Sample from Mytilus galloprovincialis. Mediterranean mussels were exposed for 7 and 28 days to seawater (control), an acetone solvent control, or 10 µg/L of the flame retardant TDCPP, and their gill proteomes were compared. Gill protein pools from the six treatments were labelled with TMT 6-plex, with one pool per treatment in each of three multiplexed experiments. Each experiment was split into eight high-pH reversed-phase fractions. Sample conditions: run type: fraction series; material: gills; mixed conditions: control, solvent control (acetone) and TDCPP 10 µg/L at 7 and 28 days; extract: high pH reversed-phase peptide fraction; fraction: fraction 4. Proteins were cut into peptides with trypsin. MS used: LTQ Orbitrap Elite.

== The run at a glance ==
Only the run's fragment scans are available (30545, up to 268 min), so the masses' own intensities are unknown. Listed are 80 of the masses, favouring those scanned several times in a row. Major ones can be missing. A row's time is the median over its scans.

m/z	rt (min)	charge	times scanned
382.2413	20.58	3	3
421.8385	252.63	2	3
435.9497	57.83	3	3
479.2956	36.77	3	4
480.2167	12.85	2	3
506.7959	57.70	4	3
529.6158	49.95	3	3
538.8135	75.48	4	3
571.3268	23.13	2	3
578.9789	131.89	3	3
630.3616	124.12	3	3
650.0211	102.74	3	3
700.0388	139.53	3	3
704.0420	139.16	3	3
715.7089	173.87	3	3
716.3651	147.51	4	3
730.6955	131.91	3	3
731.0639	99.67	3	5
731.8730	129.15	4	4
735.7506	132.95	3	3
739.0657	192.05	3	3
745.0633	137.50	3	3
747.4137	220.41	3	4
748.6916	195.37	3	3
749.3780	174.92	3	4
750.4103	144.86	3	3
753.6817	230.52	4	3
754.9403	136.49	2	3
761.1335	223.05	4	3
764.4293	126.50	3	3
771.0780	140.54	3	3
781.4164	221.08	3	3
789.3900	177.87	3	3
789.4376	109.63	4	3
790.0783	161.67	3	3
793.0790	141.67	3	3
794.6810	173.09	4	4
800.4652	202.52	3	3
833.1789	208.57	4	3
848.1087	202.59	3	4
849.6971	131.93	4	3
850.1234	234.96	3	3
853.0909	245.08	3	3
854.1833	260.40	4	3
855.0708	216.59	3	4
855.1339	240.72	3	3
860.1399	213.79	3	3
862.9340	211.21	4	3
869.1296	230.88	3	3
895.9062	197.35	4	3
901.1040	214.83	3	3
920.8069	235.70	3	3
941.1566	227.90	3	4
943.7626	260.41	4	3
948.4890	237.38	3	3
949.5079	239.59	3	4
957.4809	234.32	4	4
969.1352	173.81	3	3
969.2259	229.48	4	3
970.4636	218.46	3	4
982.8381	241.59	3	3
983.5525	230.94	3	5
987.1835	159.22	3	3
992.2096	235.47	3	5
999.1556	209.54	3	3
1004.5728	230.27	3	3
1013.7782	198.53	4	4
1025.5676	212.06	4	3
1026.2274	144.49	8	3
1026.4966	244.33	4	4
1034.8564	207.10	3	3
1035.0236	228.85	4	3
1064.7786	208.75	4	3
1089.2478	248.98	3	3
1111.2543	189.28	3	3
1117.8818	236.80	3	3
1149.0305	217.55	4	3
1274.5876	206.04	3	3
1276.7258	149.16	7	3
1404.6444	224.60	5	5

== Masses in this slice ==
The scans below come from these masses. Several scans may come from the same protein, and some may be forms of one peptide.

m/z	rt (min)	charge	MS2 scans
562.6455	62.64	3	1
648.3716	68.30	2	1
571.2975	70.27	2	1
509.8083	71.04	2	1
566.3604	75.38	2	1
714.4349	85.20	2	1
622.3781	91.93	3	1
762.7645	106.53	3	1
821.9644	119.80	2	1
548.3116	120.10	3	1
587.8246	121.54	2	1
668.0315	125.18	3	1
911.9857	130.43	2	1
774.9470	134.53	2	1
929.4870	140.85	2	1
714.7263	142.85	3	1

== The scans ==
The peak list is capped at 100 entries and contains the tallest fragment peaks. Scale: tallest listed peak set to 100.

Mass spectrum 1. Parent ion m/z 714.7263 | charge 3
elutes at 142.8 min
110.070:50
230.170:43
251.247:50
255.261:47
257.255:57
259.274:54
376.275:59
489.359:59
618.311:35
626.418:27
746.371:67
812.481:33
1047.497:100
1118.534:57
Annotation:
y1 +K(tmt): 376.275
y2 +L: 489.359
y3 +H: 626.418
y5 +DA: 812.481
b3 +(tmt)-IC(cam)D: 618.311
b4 +Q: 746.371
b7 +VSD: 1047.497
b8 +A: 1118.534
imm. H: 110.070
whole tag: 230.170
Best candidate: (tmt)-IC(cam)DQVSDAVLDAHLK(tmt)
P(correct): 0.99
Source protein: S-adenosylmethionine synthase (MGAL_10B001377, A0A8B6BFG4)

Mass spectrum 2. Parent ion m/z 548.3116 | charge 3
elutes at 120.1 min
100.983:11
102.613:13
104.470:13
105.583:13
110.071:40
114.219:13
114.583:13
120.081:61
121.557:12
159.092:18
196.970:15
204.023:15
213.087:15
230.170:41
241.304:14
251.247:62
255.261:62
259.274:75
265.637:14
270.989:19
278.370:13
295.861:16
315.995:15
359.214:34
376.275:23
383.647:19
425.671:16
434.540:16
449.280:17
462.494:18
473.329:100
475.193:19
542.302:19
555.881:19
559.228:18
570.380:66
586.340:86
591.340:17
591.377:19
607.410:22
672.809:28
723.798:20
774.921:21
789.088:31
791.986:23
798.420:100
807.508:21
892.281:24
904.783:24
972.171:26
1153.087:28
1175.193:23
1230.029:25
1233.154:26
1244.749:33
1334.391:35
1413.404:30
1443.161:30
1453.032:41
Annotation:
y1 +K(tmt): 376.275
y2 +P: 473.329
y3 +P: 570.380
b1 +(tmt)-E: 359.214
b3 +LN: 586.340
b5 +PD: 798.420
imm. F: 120.081
whole tag: 230.170
Best candidate: (tmt)-ELNPDFQPPK(tmt)
P(correct): 0.99
Source protein: asparagine--tRNA ligase (MGAL_10B090850, A0A8B6FKR8)

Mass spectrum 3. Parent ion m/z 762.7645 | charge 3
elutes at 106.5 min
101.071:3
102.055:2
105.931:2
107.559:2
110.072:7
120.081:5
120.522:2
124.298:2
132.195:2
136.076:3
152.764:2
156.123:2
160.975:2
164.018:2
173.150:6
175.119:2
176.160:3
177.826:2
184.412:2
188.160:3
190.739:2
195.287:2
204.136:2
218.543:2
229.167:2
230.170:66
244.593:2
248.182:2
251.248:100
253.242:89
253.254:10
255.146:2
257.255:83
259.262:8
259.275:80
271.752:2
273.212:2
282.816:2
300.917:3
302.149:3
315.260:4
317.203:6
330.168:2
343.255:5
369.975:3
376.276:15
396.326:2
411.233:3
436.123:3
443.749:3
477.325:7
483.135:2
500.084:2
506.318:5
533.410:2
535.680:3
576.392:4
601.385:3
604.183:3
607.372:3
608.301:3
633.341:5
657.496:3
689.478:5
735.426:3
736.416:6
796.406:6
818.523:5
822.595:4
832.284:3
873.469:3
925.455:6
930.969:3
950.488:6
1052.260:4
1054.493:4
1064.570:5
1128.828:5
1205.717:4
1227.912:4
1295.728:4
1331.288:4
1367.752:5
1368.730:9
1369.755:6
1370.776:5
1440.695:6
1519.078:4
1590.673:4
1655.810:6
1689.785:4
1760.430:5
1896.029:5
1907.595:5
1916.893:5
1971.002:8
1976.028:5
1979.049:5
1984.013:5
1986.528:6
Annotation:
y1 +K(tmt): 376.276
y2 +T: 477.325
y3 +V: 576.392
y4 +L: 689.478
y5 +E: 818.523
b1 +(tmt)-S: 317.203
b4 +TNT: 633.341
b5 +Y: 796.406
b6 +E: 925.455
b7 +E: 1054.493
imm. E: 102.055
imm. Y: 136.076
whole tag: 230.170
Best candidate: (tmt)-STNTYEEGK(tmt)ELVTK(tmt)
P(correct): 0.90
Source protein: Lipocalin/cytosolic fatty-acid binding domain-containing protein (MGAL_10B080599, A0A8B6DQX4)

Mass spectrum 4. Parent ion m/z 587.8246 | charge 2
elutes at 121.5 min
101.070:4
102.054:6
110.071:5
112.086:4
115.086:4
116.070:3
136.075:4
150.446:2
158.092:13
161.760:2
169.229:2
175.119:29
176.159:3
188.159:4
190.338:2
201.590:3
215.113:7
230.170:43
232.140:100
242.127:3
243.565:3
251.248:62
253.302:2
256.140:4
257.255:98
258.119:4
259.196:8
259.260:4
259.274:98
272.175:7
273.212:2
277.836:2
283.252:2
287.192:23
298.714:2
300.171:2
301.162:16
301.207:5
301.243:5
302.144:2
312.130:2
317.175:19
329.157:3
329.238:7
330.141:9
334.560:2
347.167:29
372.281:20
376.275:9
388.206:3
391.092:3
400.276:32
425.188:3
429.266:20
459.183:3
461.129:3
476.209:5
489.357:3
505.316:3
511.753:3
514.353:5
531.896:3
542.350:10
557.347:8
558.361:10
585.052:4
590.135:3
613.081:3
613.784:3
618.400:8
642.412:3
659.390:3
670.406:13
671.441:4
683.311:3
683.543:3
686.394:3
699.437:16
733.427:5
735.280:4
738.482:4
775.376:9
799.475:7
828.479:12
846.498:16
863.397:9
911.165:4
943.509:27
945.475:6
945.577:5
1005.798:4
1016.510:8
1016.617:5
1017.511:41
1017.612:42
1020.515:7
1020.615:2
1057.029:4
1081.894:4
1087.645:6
Annotation:
y1 +R: 175.119
y2 +G: 232.140
y3 +N(deam): 347.167
y4 +E: 476.209
y6 +WL: 775.376
b1 +(tmt)-G: 287.192
b2 +I: 400.276
b4 +WL: 699.437
b5 +E: 828.479
b6 +N(deam): 943.509
y1-NH3: 158.092
y2-NH3: 215.113
y3-H2O: 329.157
y3-NH3: 330.141
y4-NH3: 459.183
a1: 259.196
a2: 372.281
a3: 558.361
a4: 671.441
imm. E: 102.054
imm. R-NH3: 112.086
whole tag: 230.170
Best candidate: (tmt)-GIWLEN(deam)GR
P(correct): 0.99
Source protein: Talin (MGAL_10B081162, A0A8B6F0P5)

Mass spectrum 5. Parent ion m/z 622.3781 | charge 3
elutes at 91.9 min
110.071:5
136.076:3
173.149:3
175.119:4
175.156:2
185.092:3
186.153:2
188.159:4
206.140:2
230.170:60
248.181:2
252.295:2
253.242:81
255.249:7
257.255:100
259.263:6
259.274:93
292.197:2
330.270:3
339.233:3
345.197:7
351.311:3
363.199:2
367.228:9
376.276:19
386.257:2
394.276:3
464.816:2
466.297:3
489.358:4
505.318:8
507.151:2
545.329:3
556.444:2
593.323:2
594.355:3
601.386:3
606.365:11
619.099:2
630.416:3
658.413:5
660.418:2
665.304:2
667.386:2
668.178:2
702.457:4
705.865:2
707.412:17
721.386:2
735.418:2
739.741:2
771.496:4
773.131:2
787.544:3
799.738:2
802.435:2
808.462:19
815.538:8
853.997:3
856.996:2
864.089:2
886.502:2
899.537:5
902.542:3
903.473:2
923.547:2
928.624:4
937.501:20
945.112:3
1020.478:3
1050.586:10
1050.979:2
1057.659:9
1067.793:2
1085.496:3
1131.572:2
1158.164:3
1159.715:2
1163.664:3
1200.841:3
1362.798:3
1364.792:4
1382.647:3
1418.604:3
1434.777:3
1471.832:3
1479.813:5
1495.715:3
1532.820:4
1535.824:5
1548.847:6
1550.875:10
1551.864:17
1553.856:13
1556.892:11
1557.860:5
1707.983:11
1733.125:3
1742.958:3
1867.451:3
Annotation:
y1 +K(tmt): 376.276
y2 +E: 505.318
y3 +T: 606.365
y4 +T: 707.412
y5 +T: 808.462
y6 +E: 937.501
y7 +I: 1050.586
y8 +L: 1163.664
b1 +(tmt)-D: 345.197
b2 +K(tmt): 702.457
b3 +L: 815.538
b4 +I: 928.624
b4^2: 464.816
b5 +E: 1057.659
b9-H2O: 1471.832
a3: 787.544
whole tag: 230.170
Best candidate: (tmt)-DK(tmt)LIETTTEK(tmt)
P(correct): 0.99
Source protein: Talin (MGAL_10B081162, A0A8B6F0P5)

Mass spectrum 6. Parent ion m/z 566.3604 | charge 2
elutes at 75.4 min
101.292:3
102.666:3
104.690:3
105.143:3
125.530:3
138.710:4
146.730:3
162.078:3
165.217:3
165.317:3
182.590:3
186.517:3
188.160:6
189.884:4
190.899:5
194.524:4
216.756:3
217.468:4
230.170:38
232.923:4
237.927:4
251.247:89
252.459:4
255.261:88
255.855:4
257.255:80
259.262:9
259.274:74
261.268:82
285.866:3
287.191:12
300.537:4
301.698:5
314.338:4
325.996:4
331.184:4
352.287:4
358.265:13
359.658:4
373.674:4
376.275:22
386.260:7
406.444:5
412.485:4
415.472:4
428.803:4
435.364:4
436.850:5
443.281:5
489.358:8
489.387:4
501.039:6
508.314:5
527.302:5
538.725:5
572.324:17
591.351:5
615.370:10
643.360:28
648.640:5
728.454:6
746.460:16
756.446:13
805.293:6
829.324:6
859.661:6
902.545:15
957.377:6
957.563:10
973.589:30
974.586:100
Annotation:
y1 +K(tmt): 376.275
y2 +I: 489.358
y5 +GEA: 746.460
b1 +(tmt)-G: 287.191
b2 +V: 386.260
b3 +G: 443.281
b4 +E: 572.324
b5 +A: 643.360
b6 +I: 756.446
y5-H2O: 728.454
a2: 358.265
whole tag: 230.170
Best candidate: (tmt)-GVGEAIK(tmt)
P(correct): 0.75
Source protein: Ubiquinol-cytochrome c reductase core subunit 2 (MGAL_10B022994, A0A8B6BL03), if the peptide is right

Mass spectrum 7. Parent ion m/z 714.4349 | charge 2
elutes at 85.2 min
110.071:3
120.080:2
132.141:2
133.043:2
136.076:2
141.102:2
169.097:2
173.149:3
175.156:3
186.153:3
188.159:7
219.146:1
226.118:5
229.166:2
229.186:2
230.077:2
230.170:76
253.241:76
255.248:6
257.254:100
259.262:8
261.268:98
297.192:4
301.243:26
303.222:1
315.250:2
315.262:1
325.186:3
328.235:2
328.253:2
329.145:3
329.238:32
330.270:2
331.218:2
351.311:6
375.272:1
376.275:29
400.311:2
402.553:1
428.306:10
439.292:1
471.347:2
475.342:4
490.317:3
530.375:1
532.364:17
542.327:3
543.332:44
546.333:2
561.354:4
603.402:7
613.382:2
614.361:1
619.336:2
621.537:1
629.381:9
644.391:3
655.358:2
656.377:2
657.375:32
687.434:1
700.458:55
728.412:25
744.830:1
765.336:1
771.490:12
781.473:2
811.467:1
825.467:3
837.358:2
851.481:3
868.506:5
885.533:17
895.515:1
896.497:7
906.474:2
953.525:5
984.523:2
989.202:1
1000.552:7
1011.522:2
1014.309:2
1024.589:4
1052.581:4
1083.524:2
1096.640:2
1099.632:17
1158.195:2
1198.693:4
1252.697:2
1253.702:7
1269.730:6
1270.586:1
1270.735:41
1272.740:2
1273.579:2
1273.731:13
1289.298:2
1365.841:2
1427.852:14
Annotation:
y1 +K(tmt): 376.275
y2 +V: 475.342
y3 +G: 532.364
y4 +A: 603.402
y5 +P: 700.458
y6 +A: 771.490
y7 +N: 885.533
y8 +D: 1000.552
y9 +V: 1099.632
b1 +(tmt)-V: 329.238
b2 +V: 428.306
b3 +D: 543.332
b4 +N: 657.375
b5 +A: 728.412
b6 +P: 825.467
b7 +A: 896.497
b8 +G: 953.525
b9 +V: 1052.581
y7-NH3: 868.506
a1: 301.243
a2: 400.311
a4: 629.381
a9: 1024.589
precursor: 1427.852
internal-PAG: 226.118
internal-PAGV: 325.186
internal-VDN: 329.145
whole tag: 230.170
Best candidate: (tmt)-VVDNAPAGVK(tmt)
P(correct): 0.99
Source protein: RING-type E3 ubiquitin transferase (MGAL_10B066650, A0A8B6ES16)

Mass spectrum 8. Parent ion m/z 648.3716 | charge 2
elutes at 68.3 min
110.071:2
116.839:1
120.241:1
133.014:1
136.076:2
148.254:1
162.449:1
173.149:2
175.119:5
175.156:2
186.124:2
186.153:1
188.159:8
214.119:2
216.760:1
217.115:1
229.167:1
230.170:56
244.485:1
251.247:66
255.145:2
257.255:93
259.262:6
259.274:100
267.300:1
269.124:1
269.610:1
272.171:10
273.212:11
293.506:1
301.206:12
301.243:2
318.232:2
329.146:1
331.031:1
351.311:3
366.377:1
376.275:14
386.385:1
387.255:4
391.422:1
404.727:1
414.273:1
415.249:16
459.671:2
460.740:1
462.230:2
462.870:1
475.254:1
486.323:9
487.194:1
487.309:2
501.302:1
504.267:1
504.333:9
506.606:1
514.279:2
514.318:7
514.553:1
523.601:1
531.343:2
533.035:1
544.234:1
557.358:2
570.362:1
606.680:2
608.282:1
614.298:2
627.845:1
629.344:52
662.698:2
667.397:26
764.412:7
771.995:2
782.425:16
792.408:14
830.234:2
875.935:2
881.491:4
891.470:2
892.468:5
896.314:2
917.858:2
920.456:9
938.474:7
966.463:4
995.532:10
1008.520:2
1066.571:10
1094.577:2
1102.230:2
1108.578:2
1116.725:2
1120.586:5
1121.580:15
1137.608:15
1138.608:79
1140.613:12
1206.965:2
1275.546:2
Annotation:
y1 +K(tmt): 376.275
y2 +Q: 504.333
y3 +Y: 667.397
y4 +D: 782.425
y5 +V: 881.491
y6 +N: 995.532
b1 +(tmt)-A: 301.206
b2 +N: 415.249
b3 +V: 514.318
b4 +D: 629.344
b5 +Y: 792.408
b6 +Q: 920.456
y2-NH3: 487.309
y4-H2O: 764.412
a1: 273.212
a2: 387.255
a3: 486.323
a6: 892.468
internal-NVD: 329.146
imm. Y: 136.076
whole tag: 230.170
Best candidate: (tmt)-ANVDYQK(tmt)
P(correct): 0.99
Source protein: S-adenosylmethionine synthase (MGAL_10B001377, A0A8B6BFG4)

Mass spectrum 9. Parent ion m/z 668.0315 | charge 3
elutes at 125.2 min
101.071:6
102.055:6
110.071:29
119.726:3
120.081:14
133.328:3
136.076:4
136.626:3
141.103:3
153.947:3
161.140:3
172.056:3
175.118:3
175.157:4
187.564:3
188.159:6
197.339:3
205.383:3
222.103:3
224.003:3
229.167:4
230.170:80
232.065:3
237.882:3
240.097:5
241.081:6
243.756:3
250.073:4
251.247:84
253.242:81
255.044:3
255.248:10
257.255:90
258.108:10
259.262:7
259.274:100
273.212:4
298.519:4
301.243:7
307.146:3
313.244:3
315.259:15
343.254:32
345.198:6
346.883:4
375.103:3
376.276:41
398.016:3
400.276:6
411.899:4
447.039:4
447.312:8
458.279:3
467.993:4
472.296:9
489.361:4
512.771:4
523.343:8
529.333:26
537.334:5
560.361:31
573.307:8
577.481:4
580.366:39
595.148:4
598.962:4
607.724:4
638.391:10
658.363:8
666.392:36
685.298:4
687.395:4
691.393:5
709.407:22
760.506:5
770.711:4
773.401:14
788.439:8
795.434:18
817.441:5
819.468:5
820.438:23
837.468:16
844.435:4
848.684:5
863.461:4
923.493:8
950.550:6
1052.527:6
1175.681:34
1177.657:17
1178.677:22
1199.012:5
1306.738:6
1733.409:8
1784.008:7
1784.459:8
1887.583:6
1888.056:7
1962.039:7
Annotation:
y1 +K(tmt): 376.276
y2 +F: 523.343
y3 +G: 580.366
y4 +E: 709.407
y5 +Q: 837.468
y6 +L: 950.550
b1 +(tmt)-I: 343.254
b2 +W: 529.333
b3 +H: 666.392
b4 +E: 795.434
b5 +Q: 923.493
b6 +E: 1052.527
y4-H2O: 691.393
y5-NH3: 820.438
a1: 315.259
a3: 638.391
imm. Q: 101.071
imm. E: 102.055
imm. H: 110.071
imm. F: 120.081
whole tag: 230.170
Best candidate: (tmt)-IWHEQELQEGFK(tmt)
P(correct): 0.99
Source protein: asparagine--tRNA ligase (MGAL_10B090850, A0A8B6FKR8)

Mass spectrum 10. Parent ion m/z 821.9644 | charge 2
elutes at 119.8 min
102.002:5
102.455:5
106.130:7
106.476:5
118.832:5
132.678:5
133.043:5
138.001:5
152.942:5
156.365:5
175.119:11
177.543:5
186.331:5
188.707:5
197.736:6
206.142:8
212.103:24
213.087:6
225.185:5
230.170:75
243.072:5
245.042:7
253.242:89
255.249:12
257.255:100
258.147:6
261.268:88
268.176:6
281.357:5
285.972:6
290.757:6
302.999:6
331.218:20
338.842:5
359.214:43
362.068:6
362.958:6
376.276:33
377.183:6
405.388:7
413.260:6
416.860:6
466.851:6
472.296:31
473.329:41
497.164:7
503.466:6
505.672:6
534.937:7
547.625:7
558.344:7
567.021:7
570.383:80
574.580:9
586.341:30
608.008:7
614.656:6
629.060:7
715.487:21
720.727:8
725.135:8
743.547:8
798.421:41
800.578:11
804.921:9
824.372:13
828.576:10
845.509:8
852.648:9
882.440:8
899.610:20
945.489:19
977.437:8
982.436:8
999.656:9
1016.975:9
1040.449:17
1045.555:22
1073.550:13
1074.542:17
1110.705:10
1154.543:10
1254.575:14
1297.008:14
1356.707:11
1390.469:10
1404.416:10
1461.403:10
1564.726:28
Same neutral mass as scan 2, in a different charge state and at about the same time. Recurring here: that scan's b1, b3, b5, y1, y2 and y3.
Annotation:
y1 +K(tmt): 376.276
y2 +P: 473.329
y3 +P: 570.383
y5 +FQ: 845.509
b1 +(tmt)-E: 359.214
b2 +L: 472.296
b3 +N: 586.341
b5 +PD: 798.421
b6 +F: 945.489
b7 +Q: 1073.550
a1: 331.218
a3: 558.344
a7: 1045.555
whole tag: 230.170
Best candidate: (tmt)-ELNPDFQPPK(tmt)
P(correct): 0.99
Source protein: asparagine--tRNA ligase (MGAL_10B090850, A0A8B6FKR8)

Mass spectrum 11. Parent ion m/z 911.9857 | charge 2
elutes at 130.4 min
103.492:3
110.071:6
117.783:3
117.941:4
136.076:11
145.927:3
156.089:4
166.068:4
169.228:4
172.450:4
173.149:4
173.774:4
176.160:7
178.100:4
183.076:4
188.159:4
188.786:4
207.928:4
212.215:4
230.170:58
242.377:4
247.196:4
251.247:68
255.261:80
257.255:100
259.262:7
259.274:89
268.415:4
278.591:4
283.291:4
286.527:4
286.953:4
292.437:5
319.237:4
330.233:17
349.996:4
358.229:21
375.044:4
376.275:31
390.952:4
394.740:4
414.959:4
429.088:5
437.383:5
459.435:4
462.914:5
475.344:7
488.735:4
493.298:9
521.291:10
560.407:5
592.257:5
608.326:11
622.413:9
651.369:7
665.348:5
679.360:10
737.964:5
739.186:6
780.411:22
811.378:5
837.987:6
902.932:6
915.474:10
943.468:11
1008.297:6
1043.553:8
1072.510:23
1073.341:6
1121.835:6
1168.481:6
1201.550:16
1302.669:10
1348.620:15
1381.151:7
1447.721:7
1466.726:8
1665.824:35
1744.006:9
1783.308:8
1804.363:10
Annotation:
y1 +K(tmt): 376.275
y2 +V: 475.344
y3 +F: 622.413
y6 +YEE: 1043.553
y9 +SAT: 1302.669
b1 +(tmt)-Q: 358.229
b2 +Y: 521.291
b3 +S: 608.326
b4 +A: 679.360
b5 +T: 780.411
b6 +Y: 943.468
b7 +E: 1072.510
b8 +E: 1201.550
b9 +F: 1348.620
a1: 330.233
a2: 493.298
a4: 651.369
a6: 915.474
imm. Y: 136.076
whole tag: 230.170
Best candidate: (tmt)-QYSATYEEFVK(tmt)
P(correct): 0.99
Source protein: Talin (MGAL_10B081162, A0A8B6F0P5)

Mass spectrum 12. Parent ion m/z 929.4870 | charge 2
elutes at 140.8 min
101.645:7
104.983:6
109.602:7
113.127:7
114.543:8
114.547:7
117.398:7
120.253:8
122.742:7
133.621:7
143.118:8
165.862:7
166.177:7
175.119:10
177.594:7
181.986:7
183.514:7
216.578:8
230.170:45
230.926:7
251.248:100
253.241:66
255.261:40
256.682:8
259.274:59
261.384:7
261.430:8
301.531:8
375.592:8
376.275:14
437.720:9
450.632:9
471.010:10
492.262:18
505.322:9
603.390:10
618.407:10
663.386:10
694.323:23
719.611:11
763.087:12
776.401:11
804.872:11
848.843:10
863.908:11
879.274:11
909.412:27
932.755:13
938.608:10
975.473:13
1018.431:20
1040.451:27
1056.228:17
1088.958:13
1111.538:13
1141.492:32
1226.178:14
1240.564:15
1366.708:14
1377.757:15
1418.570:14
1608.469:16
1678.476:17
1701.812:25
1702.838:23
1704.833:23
Annotation:
y1 +K(tmt): 376.275
y2 +E: 505.322
y3 +L: 618.407
y10: 1366.708
b2 +(tmt)-FD: 492.262
b4 +SD: 694.323
b6 +SQ: 909.412
b7 +M: 1040.451
b8 +T: 1141.492
b9 +V: 1240.564
whole tag: 230.170
Best candidate: (tmt)-FDSDSQMTVLEK(tmt)
P(correct): 0.99
Source protein: Lipocalin/cytosolic fatty-acid binding domain-containing protein (MGAL_10B080599, A0A8B6DQX4)

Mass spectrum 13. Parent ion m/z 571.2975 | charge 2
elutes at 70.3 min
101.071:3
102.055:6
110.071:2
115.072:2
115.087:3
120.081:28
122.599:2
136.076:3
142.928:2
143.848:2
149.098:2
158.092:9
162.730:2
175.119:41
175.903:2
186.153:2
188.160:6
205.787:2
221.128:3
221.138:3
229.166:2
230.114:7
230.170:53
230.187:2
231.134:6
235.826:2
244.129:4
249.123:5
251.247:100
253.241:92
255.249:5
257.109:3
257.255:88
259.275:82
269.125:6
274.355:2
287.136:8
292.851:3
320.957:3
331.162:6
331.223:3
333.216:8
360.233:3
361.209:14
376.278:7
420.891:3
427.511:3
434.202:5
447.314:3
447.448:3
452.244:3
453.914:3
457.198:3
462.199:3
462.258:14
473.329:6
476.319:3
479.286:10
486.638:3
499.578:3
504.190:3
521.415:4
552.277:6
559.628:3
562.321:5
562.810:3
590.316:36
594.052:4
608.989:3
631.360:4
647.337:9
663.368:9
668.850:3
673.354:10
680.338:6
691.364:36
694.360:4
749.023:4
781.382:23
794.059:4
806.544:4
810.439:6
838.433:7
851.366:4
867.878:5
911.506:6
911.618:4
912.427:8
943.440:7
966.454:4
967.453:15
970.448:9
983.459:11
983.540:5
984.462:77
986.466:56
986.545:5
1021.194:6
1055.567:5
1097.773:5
Annotation:
y1 +R: 175.119
y4 +TFE: 552.277
y5 +Q: 680.338
y6 +T: 781.382
b1 +(tmt)-M: 361.209
b2 +T: 462.258
b3 +Q: 590.316
b4 +T: 691.364
b5 +F: 838.433
y1-NH3: 158.092
y2-NH3: 287.136
y3-NH3: 434.202
b4-H2O: 673.354
a1: 333.216
a3: 562.321
a4: 663.368
a5: 810.439
internal-TQT: 331.162
imm. Q: 101.071
imm. E: 102.055
imm. F: 120.081
whole tag: 230.170
Best candidate: (tmt)-MTQTFER
P(correct): 0.98
Source protein: Lipocalin/cytosolic fatty-acid binding domain-containing protein (MGAL_10B080599, A0A8B6DQX4)

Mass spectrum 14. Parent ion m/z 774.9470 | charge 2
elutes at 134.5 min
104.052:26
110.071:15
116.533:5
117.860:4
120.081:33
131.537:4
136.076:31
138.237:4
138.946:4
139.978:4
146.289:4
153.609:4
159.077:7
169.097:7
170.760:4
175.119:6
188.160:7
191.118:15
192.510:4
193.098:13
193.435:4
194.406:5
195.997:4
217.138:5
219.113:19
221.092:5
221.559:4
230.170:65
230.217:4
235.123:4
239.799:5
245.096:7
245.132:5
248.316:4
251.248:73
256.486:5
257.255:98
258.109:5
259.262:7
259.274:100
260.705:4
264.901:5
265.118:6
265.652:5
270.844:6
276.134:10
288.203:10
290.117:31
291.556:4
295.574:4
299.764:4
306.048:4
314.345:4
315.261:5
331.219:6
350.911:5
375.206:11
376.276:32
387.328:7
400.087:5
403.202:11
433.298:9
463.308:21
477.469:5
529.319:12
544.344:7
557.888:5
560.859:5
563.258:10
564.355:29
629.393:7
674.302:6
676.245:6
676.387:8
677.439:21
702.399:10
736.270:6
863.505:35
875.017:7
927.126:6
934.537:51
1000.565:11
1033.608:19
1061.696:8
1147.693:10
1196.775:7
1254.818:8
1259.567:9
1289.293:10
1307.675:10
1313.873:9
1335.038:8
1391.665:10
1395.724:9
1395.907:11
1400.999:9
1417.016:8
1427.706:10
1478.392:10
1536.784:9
Annotation:
y1 +K(tmt): 376.276
y2 +S: 463.308
y3 +T: 564.355
y4 +I: 677.439
y6 +GE: 863.505
y7 +A: 934.537
y8 +V: 1033.608
b2 +TG: 159.077
b3 +M: 290.117
b4 +I: 403.202
a4: 375.206
internal-AGE: 258.109
imm. M: 104.052
whole tag: 230.170
Best candidate: TGMILVAGEITSK(tmt)
P(correct): 0.99
Source protein: S-adenosylmethionine synthase (MGAL_10B001377, A0A8B6BFG4)

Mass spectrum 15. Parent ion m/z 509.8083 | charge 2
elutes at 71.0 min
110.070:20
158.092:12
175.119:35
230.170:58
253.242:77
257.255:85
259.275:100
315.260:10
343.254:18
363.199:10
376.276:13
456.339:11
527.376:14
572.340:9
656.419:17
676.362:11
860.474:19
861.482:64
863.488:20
Annotation:
y1 +R: 175.119
y3 +ST: 363.199
y6 +LAE: 676.362
b1 +(tmt)-L: 343.254
b2 +L: 456.339
b3 +A: 527.376
b4 +E: 656.419
y1-NH3: 158.092
a1: 315.260
whole tag: 230.170
Best candidate: (tmt)-LLAESTR
P(correct): 0.80
Source protein: Talin (MGAL_10B081162, A0A8B6F0P5), if the peptide is right

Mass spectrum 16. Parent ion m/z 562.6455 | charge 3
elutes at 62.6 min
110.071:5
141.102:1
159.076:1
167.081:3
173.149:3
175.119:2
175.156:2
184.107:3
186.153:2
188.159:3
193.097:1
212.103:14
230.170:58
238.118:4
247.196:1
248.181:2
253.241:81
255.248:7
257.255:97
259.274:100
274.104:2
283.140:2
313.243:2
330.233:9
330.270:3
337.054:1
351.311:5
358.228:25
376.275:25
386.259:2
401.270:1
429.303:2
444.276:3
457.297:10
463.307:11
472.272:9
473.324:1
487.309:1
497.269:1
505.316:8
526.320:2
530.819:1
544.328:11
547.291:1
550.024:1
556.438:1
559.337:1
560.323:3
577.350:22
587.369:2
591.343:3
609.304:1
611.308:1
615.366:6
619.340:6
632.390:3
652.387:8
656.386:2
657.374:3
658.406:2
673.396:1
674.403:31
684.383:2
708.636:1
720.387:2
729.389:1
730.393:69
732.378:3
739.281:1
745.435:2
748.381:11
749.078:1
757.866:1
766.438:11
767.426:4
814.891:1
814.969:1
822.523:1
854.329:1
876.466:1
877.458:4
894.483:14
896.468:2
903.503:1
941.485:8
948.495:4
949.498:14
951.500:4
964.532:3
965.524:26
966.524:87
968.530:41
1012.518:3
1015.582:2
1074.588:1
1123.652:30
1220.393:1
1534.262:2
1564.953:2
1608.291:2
Annotation:
y1 +K(tmt): 376.275
y2 +S: 463.307
y3 +N: 577.350
y4 +P: 674.403
y5 +A: 745.435
b1 +(tmt)-Q: 358.228
b2 +V: 457.297
b3 +S: 544.328
b4 +A: 615.366
b5 +D: 730.393
b7 +PN: 941.485
b8 +A: 1012.518
y3-H2O: 559.337
y3-NH3: 560.323
y4-H2O: 656.386
y4-NH3: 657.374
b3-H2O: 526.320
a1: 330.233
a2: 429.303
a4: 587.369
internal-SAD: 274.104
internal-PNA: 283.140
whole tag: 230.170
Best candidate: (tmt)-QVSADPNAPNSK(tmt)
P(correct): 0.99
Source protein: Talin (MGAL_10B081162, A0A8B6F0P5)

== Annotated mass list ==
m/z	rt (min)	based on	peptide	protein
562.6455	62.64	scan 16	(tmt)-QVSADPNAPNSK(tmt)	Talin (A0A8B6F0P5)
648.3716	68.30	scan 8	(tmt)-ANVDYQK(tmt)	S-adenosylmethionine synthase (A0A8B6BFG4)
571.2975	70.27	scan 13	(tmt)-MTQTFER	Lipocalin/cytosolic fatty-acid binding domain-containing protein (A0A8B6DQX4)
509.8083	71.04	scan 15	(tmt)-LLAESTR (uncertain)	Talin (A0A8B6F0P5), if the peptide is right
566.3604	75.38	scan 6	(tmt)-GVGEAIK(tmt) (uncertain)	Ubiquinol-cytochrome c reductase core subunit 2 (A0A8B6BL03), if the peptide is right
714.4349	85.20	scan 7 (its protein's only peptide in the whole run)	(tmt)-VVDNAPAGVK(tmt)	RING-type E3 ubiquitin transferase (A0A8B6ES16) (rests on one peptide)
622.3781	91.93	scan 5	(tmt)-DK(tmt)LIETTTEK(tmt)	Talin (A0A8B6F0P5)
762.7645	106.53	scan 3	(tmt)-STNTYEEGK(tmt)ELVTK(tmt)	Lipocalin/cytosolic fatty-acid binding domain-containing protein (A0A8B6DQX4)
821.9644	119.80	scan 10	(tmt)-ELNPDFQPPK(tmt)	asparagine--tRNA ligase (A0A8B6FKR8)
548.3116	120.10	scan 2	(tmt)-ELNPDFQPPK(tmt)	asparagine--tRNA ligase (A0A8B6FKR8)
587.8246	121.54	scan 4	(tmt)-GIWLEN(deam)GR	Talin (A0A8B6F0P5)
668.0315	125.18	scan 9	(tmt)-IWHEQELQEGFK(tmt)	asparagine--tRNA ligase (A0A8B6FKR8)
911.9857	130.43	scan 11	(tmt)-QYSATYEEFVK(tmt)	Talin (A0A8B6F0P5)
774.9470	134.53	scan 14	TGMILVAGEITSK(tmt)	S-adenosylmethionine synthase (A0A8B6BFG4)
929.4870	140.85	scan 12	(tmt)-FDSDSQMTVLEK(tmt)	Lipocalin/cytosolic fatty-acid binding domain-containing protein (A0A8B6DQX4)
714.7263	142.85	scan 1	(tmt)-IC(cam)DQVSDAVLDAHLK(tmt)	S-adenosylmethionine synthase (A0A8B6BFG4)

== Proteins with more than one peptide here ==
- Scans 1, 8 and 14: 3 peptides of S-adenosylmethionine synthase (MGAL_10B001377, A0A8B6BFG4). These scans cover residues 49-63 and 78-97 of its 411 residues.
- Scans 2, 9 and 10: 2 peptides of asparagine--tRNA ligase (MGAL_10B090850, A0A8B6FKR8). These scans cover residues 154-163 and 257-268 of its 326 residues.
- Scans 3, 12 and 13: 3 peptides of Lipocalin/cytosolic fatty-acid binding domain-containing protein (MGAL_10B080599, A0A8B6DQX4). These scans cover residues 61-74, 87-98 and 132-138 of its 140 residues.
- Scans 4, 5, 11 and 16: 4 peptides of Talin (MGAL_10B081162, A0A8B6F0P5). These scans cover residues 36-45, 63-70, 1286-1296 and 1334-1345 of its 1510 residues. Scan 15 may belong here too.